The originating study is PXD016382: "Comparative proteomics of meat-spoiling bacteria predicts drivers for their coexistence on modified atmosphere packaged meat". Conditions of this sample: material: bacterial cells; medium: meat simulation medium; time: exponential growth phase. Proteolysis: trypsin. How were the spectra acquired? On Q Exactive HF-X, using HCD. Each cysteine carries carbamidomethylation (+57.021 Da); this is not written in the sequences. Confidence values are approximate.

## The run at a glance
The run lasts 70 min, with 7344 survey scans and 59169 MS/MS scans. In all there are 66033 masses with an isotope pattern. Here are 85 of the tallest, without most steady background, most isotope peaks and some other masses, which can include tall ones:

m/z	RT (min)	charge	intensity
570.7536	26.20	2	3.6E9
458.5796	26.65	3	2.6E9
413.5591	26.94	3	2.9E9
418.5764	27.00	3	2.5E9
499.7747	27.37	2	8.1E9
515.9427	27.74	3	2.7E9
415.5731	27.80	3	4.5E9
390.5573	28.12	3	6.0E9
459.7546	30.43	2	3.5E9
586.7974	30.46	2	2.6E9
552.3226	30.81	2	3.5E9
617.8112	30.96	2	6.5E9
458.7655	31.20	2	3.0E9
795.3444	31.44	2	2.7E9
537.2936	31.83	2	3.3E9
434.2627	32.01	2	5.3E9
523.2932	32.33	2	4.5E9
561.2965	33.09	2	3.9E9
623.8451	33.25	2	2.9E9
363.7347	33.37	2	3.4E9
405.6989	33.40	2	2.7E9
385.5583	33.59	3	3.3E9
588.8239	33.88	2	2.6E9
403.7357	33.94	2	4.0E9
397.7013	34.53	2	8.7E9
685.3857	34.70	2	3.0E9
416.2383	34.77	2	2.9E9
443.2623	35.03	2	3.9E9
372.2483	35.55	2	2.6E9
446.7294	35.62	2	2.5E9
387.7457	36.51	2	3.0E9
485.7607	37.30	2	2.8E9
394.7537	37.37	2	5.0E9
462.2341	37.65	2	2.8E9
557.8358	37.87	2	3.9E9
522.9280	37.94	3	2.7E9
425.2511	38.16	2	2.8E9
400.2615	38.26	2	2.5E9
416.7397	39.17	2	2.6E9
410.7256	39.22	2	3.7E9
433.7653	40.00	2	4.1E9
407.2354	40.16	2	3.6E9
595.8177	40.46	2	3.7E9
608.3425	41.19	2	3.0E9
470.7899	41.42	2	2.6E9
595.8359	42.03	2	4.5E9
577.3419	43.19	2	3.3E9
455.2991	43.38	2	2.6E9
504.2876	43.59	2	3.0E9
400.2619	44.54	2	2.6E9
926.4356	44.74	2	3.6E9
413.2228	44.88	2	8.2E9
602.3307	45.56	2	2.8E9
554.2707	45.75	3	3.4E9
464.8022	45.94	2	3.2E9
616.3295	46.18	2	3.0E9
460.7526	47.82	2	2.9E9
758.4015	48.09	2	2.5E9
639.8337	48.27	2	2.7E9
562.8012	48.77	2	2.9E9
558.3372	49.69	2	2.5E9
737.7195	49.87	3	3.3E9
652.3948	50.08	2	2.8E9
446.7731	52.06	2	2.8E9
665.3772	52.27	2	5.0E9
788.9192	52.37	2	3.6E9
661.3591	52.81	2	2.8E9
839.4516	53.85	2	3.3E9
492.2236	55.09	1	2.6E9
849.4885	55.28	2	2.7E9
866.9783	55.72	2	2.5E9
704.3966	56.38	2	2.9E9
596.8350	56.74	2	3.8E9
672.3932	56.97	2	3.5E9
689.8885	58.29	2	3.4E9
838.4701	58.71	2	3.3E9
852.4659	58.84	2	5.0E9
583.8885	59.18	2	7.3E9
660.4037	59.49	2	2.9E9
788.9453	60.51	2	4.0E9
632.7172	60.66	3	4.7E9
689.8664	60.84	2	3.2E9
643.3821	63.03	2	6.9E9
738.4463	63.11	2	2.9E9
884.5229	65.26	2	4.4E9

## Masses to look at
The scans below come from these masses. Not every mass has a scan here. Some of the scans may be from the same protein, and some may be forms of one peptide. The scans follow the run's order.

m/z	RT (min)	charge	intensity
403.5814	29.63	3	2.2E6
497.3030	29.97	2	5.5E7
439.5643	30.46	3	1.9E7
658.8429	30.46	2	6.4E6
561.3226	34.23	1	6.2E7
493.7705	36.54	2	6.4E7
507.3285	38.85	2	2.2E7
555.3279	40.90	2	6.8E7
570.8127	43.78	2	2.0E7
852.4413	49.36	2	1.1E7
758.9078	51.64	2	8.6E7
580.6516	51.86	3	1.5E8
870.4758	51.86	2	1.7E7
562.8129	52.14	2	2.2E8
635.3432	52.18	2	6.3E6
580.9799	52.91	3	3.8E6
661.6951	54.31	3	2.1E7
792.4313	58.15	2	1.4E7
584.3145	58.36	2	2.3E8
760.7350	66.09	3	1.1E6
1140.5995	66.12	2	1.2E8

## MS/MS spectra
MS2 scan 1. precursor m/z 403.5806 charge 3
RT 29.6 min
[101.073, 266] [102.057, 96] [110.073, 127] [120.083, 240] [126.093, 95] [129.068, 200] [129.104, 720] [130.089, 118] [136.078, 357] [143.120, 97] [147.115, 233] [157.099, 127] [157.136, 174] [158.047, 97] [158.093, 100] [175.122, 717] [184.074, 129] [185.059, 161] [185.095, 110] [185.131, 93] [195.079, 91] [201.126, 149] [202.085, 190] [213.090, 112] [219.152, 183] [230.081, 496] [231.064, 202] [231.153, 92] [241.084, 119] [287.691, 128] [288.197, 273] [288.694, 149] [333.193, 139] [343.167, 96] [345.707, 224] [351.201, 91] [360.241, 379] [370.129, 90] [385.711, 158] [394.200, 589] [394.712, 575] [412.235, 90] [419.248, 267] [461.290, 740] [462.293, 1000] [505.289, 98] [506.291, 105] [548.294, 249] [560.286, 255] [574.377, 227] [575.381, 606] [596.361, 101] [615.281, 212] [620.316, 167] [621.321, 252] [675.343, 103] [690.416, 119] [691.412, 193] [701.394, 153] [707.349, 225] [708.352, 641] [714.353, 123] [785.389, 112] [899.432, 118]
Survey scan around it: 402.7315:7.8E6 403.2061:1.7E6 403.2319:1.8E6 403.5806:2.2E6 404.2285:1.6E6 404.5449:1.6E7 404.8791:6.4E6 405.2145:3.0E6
Top hit: SKLNGLAHQIK, low
Fragment assignments:
147.115  y1
596.361  y5
130.089  y1-NH3
110.073  H immonium

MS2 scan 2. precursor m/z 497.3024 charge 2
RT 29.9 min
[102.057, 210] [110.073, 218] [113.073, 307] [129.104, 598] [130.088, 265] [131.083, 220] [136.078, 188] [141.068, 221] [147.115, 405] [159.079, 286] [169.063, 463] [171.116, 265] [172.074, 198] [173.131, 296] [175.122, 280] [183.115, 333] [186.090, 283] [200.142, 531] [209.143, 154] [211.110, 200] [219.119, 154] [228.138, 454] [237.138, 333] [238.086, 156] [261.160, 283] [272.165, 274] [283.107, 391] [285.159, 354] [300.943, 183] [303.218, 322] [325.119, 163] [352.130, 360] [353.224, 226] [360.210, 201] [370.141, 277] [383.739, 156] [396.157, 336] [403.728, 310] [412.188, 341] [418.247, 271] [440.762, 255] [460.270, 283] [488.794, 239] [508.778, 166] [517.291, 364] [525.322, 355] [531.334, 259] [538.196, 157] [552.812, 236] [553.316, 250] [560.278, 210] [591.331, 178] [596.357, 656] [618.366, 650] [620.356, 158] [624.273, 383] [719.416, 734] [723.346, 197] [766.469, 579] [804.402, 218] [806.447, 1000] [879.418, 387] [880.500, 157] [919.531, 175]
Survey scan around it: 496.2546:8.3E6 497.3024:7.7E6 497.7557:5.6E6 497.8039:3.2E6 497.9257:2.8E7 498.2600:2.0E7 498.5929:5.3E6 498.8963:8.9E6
Top hit: LNGLAHQIK, high
Fragment assignments:
147.115  y1
525.322  y4
596.357  y5
766.469  y7
383.739  y7++
440.762  y8++
228.138  b2
285.159  b3
129.104  y1-H2O
130.088  y1-NH3
211.110  b2-NH3
200.142  a2
488.794  precursor-NH3++
110.073  H immonium

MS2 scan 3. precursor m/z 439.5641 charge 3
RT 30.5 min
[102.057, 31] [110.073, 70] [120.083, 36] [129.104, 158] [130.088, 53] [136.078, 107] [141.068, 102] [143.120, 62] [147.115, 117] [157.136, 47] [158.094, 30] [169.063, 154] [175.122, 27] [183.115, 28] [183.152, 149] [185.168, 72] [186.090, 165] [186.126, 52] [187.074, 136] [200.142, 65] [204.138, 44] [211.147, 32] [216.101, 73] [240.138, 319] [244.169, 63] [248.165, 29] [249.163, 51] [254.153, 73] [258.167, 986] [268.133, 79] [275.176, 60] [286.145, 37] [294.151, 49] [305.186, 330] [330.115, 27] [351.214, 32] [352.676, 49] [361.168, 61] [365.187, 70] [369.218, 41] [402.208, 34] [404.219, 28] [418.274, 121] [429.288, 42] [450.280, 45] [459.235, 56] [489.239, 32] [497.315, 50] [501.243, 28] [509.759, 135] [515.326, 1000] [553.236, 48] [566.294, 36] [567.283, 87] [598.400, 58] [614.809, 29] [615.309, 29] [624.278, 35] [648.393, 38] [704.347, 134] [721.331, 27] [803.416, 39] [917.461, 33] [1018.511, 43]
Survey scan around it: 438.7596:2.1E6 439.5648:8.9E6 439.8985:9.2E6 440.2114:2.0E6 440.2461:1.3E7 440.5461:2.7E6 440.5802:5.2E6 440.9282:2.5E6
Top hit: ANITNVHYEAGK, high
Fragment assignments:
147.115  y1
204.138  y2
275.176  y3
404.219  y4
567.283  y5
704.347  y6
352.676  y6++
803.416  y7
402.208  y7++
917.461  y8
459.235  y8++
1018.511  y9
509.759  y9++
186.090  b2
129.104  y1-H2O
130.088  y1-NH3
186.126  y2-H2O
501.243  y9-NH3++
614.809  y11-NH3++
169.063  b2-NH3
158.094  a2
102.057  E immonium
110.073  H immonium
136.078  Y immonium
615.309  y11-NH3++ isotope
Probable second peptide in the scan: KVVISAPASGDM(ox)K (3+, m/z 440.25): y2 294.151, y5 553.236, b6 598.400, y6 624.278, y7 721.331

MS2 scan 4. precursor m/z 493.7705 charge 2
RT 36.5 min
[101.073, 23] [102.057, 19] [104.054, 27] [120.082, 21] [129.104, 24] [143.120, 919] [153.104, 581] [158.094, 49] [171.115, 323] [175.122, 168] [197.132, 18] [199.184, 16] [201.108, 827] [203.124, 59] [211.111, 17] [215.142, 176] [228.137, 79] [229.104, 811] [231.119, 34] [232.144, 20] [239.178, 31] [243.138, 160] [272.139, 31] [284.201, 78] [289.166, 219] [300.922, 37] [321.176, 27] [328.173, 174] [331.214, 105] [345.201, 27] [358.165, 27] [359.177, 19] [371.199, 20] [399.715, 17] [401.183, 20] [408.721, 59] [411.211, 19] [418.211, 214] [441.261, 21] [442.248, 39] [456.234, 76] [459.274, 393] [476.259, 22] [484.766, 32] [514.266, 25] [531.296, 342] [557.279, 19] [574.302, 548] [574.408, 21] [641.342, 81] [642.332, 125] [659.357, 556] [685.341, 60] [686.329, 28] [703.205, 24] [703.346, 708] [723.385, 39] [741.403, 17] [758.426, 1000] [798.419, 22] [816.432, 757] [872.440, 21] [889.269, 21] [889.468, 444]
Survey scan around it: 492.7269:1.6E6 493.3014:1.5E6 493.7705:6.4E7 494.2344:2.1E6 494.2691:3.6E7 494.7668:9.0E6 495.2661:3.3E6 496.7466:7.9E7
Top hit: GILEDQGVR, fairly high
Fragment assignments:
175.122  y1
331.214  y3
459.274  y4
574.302  y5
703.346  y6
816.432  y7
408.721  y7++
171.115  b2
284.201  b3
158.094  y1-NH3
441.261  y4-H2O
442.248  y4-NH3
557.279  y5-NH3
685.341  y6-H2O
798.419  y7-H2O
399.715  y7-H2O++
153.104  b2-H2O
143.120  a2
484.766  precursor-H2O++
215.142  int. LE-CO
243.138  int. LE
358.165  int. LED
101.073  Q immonium
102.057  E immonium

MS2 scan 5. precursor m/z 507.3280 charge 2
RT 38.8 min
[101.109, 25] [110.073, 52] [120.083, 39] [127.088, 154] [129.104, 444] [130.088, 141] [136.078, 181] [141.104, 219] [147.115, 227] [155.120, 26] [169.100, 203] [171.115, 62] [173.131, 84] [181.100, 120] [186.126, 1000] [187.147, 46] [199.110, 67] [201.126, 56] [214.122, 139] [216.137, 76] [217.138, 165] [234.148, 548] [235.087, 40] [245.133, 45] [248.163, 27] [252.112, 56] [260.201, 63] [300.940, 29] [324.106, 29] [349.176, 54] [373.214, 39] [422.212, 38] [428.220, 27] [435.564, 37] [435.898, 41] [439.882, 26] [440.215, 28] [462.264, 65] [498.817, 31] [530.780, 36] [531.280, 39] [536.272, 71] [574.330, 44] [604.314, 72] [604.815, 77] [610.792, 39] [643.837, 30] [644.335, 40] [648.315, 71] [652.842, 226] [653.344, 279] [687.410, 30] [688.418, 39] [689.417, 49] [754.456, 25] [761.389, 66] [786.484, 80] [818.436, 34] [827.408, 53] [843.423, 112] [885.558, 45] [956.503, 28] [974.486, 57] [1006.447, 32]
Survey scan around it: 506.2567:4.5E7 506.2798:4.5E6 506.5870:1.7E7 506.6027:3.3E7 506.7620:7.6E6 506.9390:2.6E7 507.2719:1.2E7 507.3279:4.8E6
Top hit: KVANVLELK, fairly high
Fragment assignments:
147.115  y1
260.201  y2
786.484  y7
885.558  y8
754.456  b7
129.104  y1-H2O
130.088  y1-NH3
101.109  a1
498.817  precursor-NH3++

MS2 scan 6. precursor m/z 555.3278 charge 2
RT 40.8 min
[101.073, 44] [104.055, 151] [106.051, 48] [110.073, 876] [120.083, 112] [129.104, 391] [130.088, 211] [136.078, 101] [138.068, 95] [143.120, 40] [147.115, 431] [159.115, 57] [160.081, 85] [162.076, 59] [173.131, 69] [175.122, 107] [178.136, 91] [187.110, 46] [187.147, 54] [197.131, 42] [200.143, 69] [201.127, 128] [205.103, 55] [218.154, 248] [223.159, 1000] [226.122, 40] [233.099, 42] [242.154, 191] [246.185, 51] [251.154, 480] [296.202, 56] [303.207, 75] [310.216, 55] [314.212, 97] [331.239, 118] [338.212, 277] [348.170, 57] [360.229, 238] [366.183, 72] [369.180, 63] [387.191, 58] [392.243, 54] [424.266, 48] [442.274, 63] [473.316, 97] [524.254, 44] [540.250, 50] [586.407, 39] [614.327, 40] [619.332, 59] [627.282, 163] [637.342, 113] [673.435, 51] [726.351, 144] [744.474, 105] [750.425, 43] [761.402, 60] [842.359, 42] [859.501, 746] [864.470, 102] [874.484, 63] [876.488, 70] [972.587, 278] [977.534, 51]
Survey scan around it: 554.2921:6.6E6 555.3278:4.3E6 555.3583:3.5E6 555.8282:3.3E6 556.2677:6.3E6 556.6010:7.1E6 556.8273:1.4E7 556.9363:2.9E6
Top hit: HIDASLIGGVK, high
Fragment assignments:
147.115  y1
246.185  y2
303.207  y3
360.229  y4
473.316  y5
586.407  y6
673.435  y7
744.474  y8
859.501  y9
972.587  y10
251.154  b2
366.183  b3
524.254  b5
637.342  b6
750.425  b7
864.470  b9
129.104  y1-H2O
130.088  y1-NH3
348.170  b3-H2O
619.332  b6-H2O
223.159  a2
173.131  int. SL-CO
201.127  int. SL
296.202  int. SLI-H2O
314.212  int. SLI
387.191  int. IDAS
110.073  H immonium

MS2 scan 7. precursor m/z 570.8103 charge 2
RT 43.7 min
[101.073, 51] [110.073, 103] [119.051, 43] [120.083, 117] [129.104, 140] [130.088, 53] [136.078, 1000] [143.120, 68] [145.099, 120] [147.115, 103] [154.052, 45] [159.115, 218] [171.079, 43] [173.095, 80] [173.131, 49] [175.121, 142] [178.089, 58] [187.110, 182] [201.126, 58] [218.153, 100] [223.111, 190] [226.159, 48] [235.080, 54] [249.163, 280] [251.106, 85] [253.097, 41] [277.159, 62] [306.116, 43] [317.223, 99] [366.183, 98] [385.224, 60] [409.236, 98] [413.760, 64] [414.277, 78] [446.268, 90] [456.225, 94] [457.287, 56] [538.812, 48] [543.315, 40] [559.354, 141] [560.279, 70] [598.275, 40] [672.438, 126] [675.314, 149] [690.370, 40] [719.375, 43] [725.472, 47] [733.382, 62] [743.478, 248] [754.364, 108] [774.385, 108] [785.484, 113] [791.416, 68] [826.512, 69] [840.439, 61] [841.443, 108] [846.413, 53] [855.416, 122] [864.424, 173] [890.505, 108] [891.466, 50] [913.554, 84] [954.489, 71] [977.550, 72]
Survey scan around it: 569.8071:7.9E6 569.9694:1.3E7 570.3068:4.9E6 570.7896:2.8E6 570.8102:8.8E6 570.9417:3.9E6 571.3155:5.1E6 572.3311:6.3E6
Top hit: YSM(ox)ALLEVAK, high
Fragment assignments:
147.115  y1
218.153  y2
317.223  y3
446.268  y4
559.354  y5
672.438  y6
743.478  y7
977.550  y9
251.106  b2
129.104  y1-H2O
130.088  y1-NH3
201.126  y2-NH3
725.472  y7-H2O
826.512  y8-CH4SO
913.554  y9-CH4SO
223.111  a2
538.812  precursor-CH4SO++
306.116  int. SM(ox)A
136.078  Y immonium

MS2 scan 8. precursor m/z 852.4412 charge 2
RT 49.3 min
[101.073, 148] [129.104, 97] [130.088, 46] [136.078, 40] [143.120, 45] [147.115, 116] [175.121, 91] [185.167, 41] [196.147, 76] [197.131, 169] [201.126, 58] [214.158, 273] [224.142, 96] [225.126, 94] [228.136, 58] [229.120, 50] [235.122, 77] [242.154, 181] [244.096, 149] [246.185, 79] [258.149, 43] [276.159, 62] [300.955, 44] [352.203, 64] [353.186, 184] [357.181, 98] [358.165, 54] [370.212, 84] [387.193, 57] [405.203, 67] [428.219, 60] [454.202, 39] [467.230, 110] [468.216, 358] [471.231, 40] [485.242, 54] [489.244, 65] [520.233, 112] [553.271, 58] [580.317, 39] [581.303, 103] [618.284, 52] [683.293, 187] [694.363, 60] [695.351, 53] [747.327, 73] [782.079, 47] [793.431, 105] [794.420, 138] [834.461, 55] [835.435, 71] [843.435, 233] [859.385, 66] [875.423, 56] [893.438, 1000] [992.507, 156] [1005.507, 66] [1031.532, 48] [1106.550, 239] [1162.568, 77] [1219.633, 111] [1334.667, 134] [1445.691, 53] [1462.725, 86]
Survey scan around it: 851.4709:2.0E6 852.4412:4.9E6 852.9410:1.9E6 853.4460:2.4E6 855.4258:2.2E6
Top hit: QLQDLNVPIYDEEK, high
Fragment assignments:
147.115  y1
276.159  y2
405.203  y3
520.233  y4
683.293  y5
893.438  y7
992.507  y8
1106.550  y9
1219.633  y10
1334.667  y11
1462.725  y12
242.154  b2
370.212  b3
485.242  b4
129.104  y1-H2O
130.088  y1-NH3
258.149  y2-H2O
387.193  y3-H2O
875.423  y7-H2O
1445.691  y12-NH3
224.142  b2-H2O
225.126  b2-NH3
352.203  b3-H2O
353.186  b3-NH3
467.230  b4-H2O
468.216  b4-NH3
580.317  b5-H2O
581.303  b5-NH3
694.363  b6-H2O
695.351  b6-NH3
793.431  b7-H2O
794.420  b7-NH3
101.073  a1
214.158  a2
843.435  precursor-H2O++
197.131  int. VP
201.126  int. DL-CO
228.136  int. LN
229.120  int. DL
244.096  int. QD
357.181  int. LQD
489.244  int. PIYD
618.284  int. PIYDE
747.327  int. PIYDEE
136.078  Y immonium

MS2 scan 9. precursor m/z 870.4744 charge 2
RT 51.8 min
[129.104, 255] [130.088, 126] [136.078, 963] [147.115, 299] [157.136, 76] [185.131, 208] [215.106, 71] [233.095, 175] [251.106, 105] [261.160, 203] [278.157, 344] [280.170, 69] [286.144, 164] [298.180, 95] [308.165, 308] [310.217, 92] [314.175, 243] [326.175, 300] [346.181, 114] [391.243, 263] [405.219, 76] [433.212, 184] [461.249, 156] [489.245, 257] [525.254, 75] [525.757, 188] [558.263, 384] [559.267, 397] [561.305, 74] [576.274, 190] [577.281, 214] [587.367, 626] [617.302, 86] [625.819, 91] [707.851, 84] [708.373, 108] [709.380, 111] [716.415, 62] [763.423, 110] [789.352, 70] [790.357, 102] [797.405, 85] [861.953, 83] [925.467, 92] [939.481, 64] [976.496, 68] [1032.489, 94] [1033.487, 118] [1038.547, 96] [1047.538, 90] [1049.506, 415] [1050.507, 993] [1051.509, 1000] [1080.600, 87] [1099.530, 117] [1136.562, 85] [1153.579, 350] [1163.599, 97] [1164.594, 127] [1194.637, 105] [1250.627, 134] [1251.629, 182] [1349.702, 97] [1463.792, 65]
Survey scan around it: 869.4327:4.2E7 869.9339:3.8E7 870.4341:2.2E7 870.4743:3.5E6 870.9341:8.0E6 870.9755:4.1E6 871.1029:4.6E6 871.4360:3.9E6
Top hit: VDAFLNHQIDPVLMK, high
Fragment assignments:
147.115  y1
278.157  y2
391.243  y3
587.367  y5
1080.600  y9
1194.637  y10
763.423  y13++
215.106  b2
286.144  b3
433.212  b4
797.405  b7
925.467  b8
1038.547  b9
1153.579  b10
1250.627  b11
625.819  b11++
1349.702  b12
129.104  y1-H2O
130.088  y1-NH3
1136.562  b10-NH3
617.302  b11-NH3++
405.219  a4
861.953  precursor-NH3++
310.217  int. PVL
326.175  int. IDP
1251.629  b11 isotope

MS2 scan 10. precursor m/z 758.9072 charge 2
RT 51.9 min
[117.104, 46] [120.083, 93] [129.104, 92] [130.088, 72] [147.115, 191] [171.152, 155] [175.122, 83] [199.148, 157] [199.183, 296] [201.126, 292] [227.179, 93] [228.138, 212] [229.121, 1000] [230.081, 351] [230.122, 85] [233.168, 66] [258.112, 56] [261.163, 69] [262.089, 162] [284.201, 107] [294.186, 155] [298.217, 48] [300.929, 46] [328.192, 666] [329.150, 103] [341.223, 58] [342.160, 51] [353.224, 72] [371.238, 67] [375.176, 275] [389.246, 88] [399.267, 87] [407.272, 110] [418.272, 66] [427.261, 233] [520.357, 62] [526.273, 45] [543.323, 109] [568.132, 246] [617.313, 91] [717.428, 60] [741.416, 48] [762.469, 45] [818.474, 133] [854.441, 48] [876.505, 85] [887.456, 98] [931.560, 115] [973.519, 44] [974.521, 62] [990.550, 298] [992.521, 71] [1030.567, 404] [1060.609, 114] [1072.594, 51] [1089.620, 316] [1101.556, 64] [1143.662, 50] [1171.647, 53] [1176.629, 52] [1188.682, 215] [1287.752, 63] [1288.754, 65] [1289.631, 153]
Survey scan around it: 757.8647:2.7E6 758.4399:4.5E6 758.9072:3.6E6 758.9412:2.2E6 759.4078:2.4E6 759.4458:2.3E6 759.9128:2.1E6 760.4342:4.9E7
Top hit: DNVQELTAEVTAVK, fairly high
Fragment assignments:
147.115  y1
418.272  y4
717.428  y7
818.474  y8
931.560  y9
1060.609  y10
230.081  b2
329.150  b3
129.104  y1-H2O
130.088  y1-NH3
1171.647  y11-NH3
Probable second peptide in the scan: IIGMDVTDQPALDK (2+, m/z 758.40): b2 227.179, b3 284.201, y5 543.323, y8 887.456, y10 1101.556, y12 1289.631

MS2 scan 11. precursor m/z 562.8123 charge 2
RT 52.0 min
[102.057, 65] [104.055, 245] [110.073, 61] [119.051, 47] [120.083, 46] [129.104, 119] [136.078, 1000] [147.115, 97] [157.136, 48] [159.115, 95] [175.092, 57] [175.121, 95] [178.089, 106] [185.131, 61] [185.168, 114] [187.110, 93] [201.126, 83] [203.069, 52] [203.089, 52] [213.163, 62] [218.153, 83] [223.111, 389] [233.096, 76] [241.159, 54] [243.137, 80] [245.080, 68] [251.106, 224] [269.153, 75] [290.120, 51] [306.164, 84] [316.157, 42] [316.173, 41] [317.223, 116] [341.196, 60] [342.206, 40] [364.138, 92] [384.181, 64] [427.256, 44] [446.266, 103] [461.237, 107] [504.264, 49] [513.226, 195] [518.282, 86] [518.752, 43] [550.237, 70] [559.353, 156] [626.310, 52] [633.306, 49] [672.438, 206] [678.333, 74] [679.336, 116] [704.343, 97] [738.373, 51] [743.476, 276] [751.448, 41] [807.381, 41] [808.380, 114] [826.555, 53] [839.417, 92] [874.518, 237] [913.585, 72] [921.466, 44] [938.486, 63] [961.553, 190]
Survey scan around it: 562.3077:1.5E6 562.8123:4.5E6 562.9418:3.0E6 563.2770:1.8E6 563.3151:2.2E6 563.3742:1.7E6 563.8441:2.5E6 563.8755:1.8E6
Compared with scan 7, this peptide measures about 16.00 Da lighter. Recurring here: scan 7's b2, y1, y2, y3, y4, y5, y6 and y7. Moved by the same mass: that scan's y9 to 961.553.
Top hit: YSMALLEVAK, high
Fragment assignments:
147.115  y1
218.153  y2
317.223  y3
446.266  y4
559.353  y5
672.438  y6
743.476  y7
874.518  y8
961.553  y9
251.106  b2
129.104  y1-H2O
201.126  y2-NH3
233.096  b2-H2O
364.138  b3-H2O
223.111  a2
157.136  int. AL-CO
175.092  int. MA-CO
185.131  int. AL
203.089  int. MA
243.137  int. LE
290.120  int. SMA
316.173  int. MAL
342.206  int. LEV
102.057  E immonium
104.055  M immonium
136.078  Y immonium

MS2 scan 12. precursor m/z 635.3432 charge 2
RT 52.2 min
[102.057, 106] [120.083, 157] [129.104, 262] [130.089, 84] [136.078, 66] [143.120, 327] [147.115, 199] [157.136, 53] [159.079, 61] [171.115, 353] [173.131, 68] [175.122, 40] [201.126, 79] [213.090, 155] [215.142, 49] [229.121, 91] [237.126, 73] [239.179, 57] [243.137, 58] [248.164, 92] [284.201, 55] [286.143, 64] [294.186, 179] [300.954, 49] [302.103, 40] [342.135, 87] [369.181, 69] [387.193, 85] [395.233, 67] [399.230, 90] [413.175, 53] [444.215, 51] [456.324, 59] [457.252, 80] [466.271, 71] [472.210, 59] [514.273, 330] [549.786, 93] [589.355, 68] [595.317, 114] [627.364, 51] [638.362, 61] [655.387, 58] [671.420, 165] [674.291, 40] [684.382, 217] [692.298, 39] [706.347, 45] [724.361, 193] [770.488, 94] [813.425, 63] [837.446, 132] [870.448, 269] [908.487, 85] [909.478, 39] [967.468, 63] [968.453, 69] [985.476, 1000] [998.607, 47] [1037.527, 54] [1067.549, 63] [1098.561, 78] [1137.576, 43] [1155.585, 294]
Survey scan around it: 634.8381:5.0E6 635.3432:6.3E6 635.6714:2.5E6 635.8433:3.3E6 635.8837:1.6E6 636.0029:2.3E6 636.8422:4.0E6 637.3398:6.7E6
Top hit: IGIN(deam)GEGIGYFK picked at isotope +1, fairly high
Fragment assignments:
147.115  y1
294.186  y2
457.252  y3
514.273  y4
627.364  y5
684.382  y6
813.425  y7
870.448  y8
985.476  y9
1098.561  y10
549.786  y10++
1155.585  y11
171.115  b2
284.201  b3
399.230  b4
129.104  y1-H2O
130.089  y1-NH3
967.468  y9-H2O
968.453  y9-NH3
1137.576  y11-H2O
143.120  a2
201.126  int. IN(deam)-CO
229.121  int. IN(deam)
286.143  int. GIN(deam)
302.103  int. N(deam)GE
102.057  E immonium
120.083  F immonium
136.078  Y immonium

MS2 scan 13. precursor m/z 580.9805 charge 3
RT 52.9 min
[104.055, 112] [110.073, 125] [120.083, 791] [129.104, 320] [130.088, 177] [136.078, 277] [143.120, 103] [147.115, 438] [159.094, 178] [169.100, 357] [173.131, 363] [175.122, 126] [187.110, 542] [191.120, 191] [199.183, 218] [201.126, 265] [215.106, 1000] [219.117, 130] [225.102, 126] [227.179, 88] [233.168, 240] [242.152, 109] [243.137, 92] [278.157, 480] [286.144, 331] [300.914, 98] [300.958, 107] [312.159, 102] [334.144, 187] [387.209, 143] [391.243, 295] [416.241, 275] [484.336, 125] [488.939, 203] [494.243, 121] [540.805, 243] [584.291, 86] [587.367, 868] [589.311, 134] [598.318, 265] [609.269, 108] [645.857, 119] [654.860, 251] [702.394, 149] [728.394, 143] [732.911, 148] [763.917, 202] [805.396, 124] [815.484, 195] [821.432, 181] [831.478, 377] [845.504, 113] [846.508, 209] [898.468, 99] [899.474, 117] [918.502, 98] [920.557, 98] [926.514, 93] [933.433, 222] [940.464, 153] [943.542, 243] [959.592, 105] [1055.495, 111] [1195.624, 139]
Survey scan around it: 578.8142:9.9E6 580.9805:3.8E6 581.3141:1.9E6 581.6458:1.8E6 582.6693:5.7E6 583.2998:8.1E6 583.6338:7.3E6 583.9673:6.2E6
Compared with scan 9, the neutral mass is about 0.99 Da heavier. The peaks in common include that scan's b2, b3, y1, y2, y3 and y5. Moved by the same mass, divided by the ion's charge: that scan's y10 to 1195.624, y13++ to 763.917.
Top hit: VDAFLN(deam)HQIDPVLMK, high
Fragment assignments:
147.115  y1
278.157  y2
391.243  y3
587.367  y5
702.394  y6
815.484  y7
943.542  y8
540.805  y9++
1195.624  y10
598.318  y10++
654.860  y11++
728.394  y12++
763.917  y13++
821.432  y14++
215.106  b2
286.144  b3
129.104  y1-H2O
130.088  y1-NH3
926.514  y8-NH3
589.311  y10-H2O++
645.857  y11-H2O++
187.110  a2
191.120  int. AF-CO
219.117  int. AF
242.152  int. QI
312.159  int. DPV
334.144  int. DAF
494.243  int. LN(deam)HQ
104.055  M immonium
110.073  H immonium
120.083  F immonium

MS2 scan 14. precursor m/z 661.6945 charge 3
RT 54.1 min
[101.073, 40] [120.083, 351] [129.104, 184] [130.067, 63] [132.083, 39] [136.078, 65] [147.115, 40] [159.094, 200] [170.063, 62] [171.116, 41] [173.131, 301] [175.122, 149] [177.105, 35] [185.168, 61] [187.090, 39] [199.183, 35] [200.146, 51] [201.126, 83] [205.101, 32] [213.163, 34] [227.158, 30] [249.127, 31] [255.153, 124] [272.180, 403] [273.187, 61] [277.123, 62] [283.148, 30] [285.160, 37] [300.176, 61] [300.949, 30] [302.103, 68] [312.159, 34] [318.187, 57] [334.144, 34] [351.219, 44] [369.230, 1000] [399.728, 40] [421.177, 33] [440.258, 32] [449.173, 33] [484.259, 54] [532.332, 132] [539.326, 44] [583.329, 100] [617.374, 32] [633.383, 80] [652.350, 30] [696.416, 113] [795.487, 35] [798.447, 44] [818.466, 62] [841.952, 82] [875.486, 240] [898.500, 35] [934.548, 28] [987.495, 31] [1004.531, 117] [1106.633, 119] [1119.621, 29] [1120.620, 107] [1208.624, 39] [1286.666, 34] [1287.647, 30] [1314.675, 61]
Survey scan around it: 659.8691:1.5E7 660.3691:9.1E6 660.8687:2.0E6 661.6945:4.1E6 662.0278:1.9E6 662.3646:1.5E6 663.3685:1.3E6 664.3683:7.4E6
Top hit: WIDEGFKPDVVIVDPPR picked at isotope +1, high
Fragment assignments:
175.122  y1
369.230  y3
484.259  y4
583.329  y5
696.416  y6
795.487  y7
1106.633  y10
841.952  y15++
898.500  y16++
300.176  b2
1286.666  b11
255.153  y2-NH3
351.219  y3-H2O
272.180  a2
177.105  int. GF-CO
185.168  int. VI-CO
205.101  int. GF
213.163  int. VI
302.103  int. DEG
312.159  int. PDV
334.144  int. EGF
440.258  int. KPDV
449.173  int. DEGF
120.083  F immonium
159.094  W immonium

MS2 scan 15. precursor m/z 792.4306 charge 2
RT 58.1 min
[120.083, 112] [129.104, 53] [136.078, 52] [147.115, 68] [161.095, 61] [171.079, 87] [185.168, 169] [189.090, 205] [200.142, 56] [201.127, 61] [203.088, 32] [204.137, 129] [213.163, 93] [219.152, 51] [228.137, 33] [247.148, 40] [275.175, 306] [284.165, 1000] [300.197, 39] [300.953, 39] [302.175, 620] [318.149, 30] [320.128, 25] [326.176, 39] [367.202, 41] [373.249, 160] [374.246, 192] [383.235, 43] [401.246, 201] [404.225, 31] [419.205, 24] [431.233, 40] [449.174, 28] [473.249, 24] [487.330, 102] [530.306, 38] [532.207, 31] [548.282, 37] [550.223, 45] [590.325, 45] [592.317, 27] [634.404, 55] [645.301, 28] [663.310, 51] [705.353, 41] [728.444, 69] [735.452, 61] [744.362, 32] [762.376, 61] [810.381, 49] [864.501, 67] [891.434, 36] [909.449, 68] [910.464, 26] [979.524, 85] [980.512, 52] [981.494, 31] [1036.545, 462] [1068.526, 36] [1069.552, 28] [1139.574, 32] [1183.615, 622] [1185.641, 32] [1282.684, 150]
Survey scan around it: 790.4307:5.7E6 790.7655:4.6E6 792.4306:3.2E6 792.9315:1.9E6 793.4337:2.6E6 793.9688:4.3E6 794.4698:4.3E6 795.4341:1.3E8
Top hit: TSLVFGDETFLVAGK, high
Fragment assignments:
147.115  y1
204.137  y2
275.175  y3
374.246  y4
487.330  y5
634.404  y6
735.452  y7
864.501  y8
979.524  y9
1036.545  y10
1183.615  y11
592.317  y11++
1282.684  y12
189.090  b2
302.175  b3
401.246  b4
129.104  y1-H2O
171.079  b2-H2O
284.165  b3-H2O
383.235  b4-H2O
530.306  b5-H2O
161.095  a2
373.249  a4
185.168  int. LV-CO
201.127  int. SL
213.163  int. LV
219.152  int. VF-CO
228.137  int. VAG
247.148  int. VF
300.197  int. SLV
320.128  int. FGD
449.174  int. FGDE
120.083  F immonium

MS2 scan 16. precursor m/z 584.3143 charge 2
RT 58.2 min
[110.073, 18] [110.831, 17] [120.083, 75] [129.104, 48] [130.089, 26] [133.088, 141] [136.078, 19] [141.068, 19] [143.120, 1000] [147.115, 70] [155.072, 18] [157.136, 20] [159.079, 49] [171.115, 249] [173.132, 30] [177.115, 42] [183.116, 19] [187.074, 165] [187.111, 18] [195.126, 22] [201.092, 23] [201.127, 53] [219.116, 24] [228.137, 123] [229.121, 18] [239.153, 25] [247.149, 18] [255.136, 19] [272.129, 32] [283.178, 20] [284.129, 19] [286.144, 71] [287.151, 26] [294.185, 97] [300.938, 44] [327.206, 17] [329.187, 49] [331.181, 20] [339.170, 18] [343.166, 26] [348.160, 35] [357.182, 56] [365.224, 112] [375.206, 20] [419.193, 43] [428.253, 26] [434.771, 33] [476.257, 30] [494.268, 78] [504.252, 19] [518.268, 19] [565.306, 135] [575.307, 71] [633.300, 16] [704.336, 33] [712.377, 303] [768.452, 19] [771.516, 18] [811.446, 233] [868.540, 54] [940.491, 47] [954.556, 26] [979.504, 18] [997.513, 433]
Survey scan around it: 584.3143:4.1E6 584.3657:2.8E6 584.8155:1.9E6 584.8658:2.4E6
Top hit: GIGEVFAEAFK, high
Fragment assignments:
147.115  y1
294.185  y2
365.224  y3
494.268  y4
565.306  y5
712.377  y6
811.446  y7
940.491  y8
997.513  y9
171.115  b2
228.137  b3
357.182  b4
129.104  y1-H2O
130.089  y1-NH3
476.257  y4-H2O
979.504  y9-H2O
339.170  b4-H2O
143.120  a2
329.187  a4
575.307  precursor-H2O++
159.079  int. GE-CO
187.074  int. GE
201.092  int. AE
201.127  int. EV-CO
219.116  int. FA
229.121  int. EV
247.149  int. VF
272.129  int. AEA
286.144  int. GEV
348.160  int. FAE
120.083  F immonium

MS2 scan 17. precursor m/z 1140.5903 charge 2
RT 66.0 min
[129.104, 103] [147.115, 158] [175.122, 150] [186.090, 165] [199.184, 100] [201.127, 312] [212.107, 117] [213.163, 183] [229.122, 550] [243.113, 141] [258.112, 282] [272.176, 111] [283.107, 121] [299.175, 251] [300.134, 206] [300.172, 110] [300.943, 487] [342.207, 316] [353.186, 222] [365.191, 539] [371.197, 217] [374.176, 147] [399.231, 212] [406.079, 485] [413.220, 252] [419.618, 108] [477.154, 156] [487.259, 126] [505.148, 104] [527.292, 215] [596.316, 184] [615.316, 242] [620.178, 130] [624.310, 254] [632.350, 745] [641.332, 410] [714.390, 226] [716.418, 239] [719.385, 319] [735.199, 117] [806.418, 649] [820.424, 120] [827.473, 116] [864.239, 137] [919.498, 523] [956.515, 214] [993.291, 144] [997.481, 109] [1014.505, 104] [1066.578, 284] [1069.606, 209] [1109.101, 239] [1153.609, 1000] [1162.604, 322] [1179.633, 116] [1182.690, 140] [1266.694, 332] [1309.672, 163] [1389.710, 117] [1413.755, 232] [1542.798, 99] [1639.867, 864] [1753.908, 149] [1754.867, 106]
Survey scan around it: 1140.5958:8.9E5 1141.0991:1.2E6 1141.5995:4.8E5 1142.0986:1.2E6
Top hit: DILGQNPEFISFLSSPAVSMK, fairly high
Fragment assignments:
147.115  y1
365.191  y3
632.350  y6
719.385  y7
806.418  y8
919.498  y9
1066.578  y10
1153.609  y11
1266.694  y12
1413.755  y13
1542.798  y14
1639.867  y15
820.424  y15++
1753.908  y16
229.122  b2
342.207  b3
399.231  b4
527.292  b5
641.332  b6
1014.505  b9
129.104  y1-H2O
615.316  y6-NH3
624.310  b6-NH3
997.481  b9-NH3
201.127  a2
186.090  int. GQ
212.107  int. NP
243.113  int. QN
299.175  int. LGQ
300.134  int. GQN
374.176  int. PEF
413.220  int. LGQN
487.259  int. PEFI

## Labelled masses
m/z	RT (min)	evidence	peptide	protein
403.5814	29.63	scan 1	SKLNGLAHQIK (uncertain)	atpH, if the peptide is right
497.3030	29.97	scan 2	LNGLAHQIK	atpH
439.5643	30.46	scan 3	ANITNVHYEAGK	Putative RNA methyltransferase (YfjO) (A0A2X0QC70)
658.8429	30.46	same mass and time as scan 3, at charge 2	ANITNVHYEAGK	Putative RNA methyltransferase (YfjO) (A0A2X0QC70)
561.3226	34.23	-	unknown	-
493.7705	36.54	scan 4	GILEDQGVR	xpt
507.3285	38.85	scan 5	KVANVLELK	Putative RNA methyltransferase (YfjO) (A0A2X0QC70)
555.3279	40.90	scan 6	HIDASLIGGVK	atpH
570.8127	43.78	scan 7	YSM(ox)ALLEVAK	atpH
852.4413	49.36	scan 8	QLQDLNVPIYDEEK	Putative RNA methyltransferase (YfjO) (A0A2X0QC70)
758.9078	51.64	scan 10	DNVQELTAEVTAVK	atpH
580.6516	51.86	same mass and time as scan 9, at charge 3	VDAFLNHQIDPVLMK	xpt
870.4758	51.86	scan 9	VDAFLNHQIDPVLMK	xpt
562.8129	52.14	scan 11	YSMALLEVAK	atpH
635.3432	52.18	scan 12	IGIN(deam)GEGIGYFK picked at isotope +1	Putative RNA methyltransferase (YfjO) (A0A2X0QC70)
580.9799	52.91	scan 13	VDAFLN(deam)HQIDPVLMK	xpt
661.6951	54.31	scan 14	WIDEGFKPDVVIVDPPR picked at isotope +1	Putative RNA methyltransferase (YfjO) (A0A2X0QC70)
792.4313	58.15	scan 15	TSLVFGDETFLVAGK	Putative RNA methyltransferase (YfjO) (A0A2X0QC70)
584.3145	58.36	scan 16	GIGEVFAEAFK	xpt
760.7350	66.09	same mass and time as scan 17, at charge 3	DILGQNPEFISFLSSPAVSMK	atpH
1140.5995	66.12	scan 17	DILGQNPEFISFLSSPAVSMK	atpH

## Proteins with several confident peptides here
- Scans 2, 6, 7, 10, 11 and 17: 5 peptides of ATP synthase subunit delta (atpH, A0A1D2JXZ1). These scans cover residues 11-20, 23-57, 144-154 and 170-178 of its 180 residues. Scan 1 may belong here too.
- Scans 3, 5, 8, 12, 14 and 15: 6 peptides of Putative RNA methyltransferase (YfjO) (BTBSAS_10189, A0A2X0QC70). These scans cover residues 23-34, 186-199, 258-272, 305-313, 359-370 and 378-394 of its 461 residues.
- Scans 4, 9, 13 and 16: 3 peptides of Xanthine phosphoribosyltransferase (xpt, A0A1D2K871). These scans cover residues 22-47 and 163-171 of its 193 residues.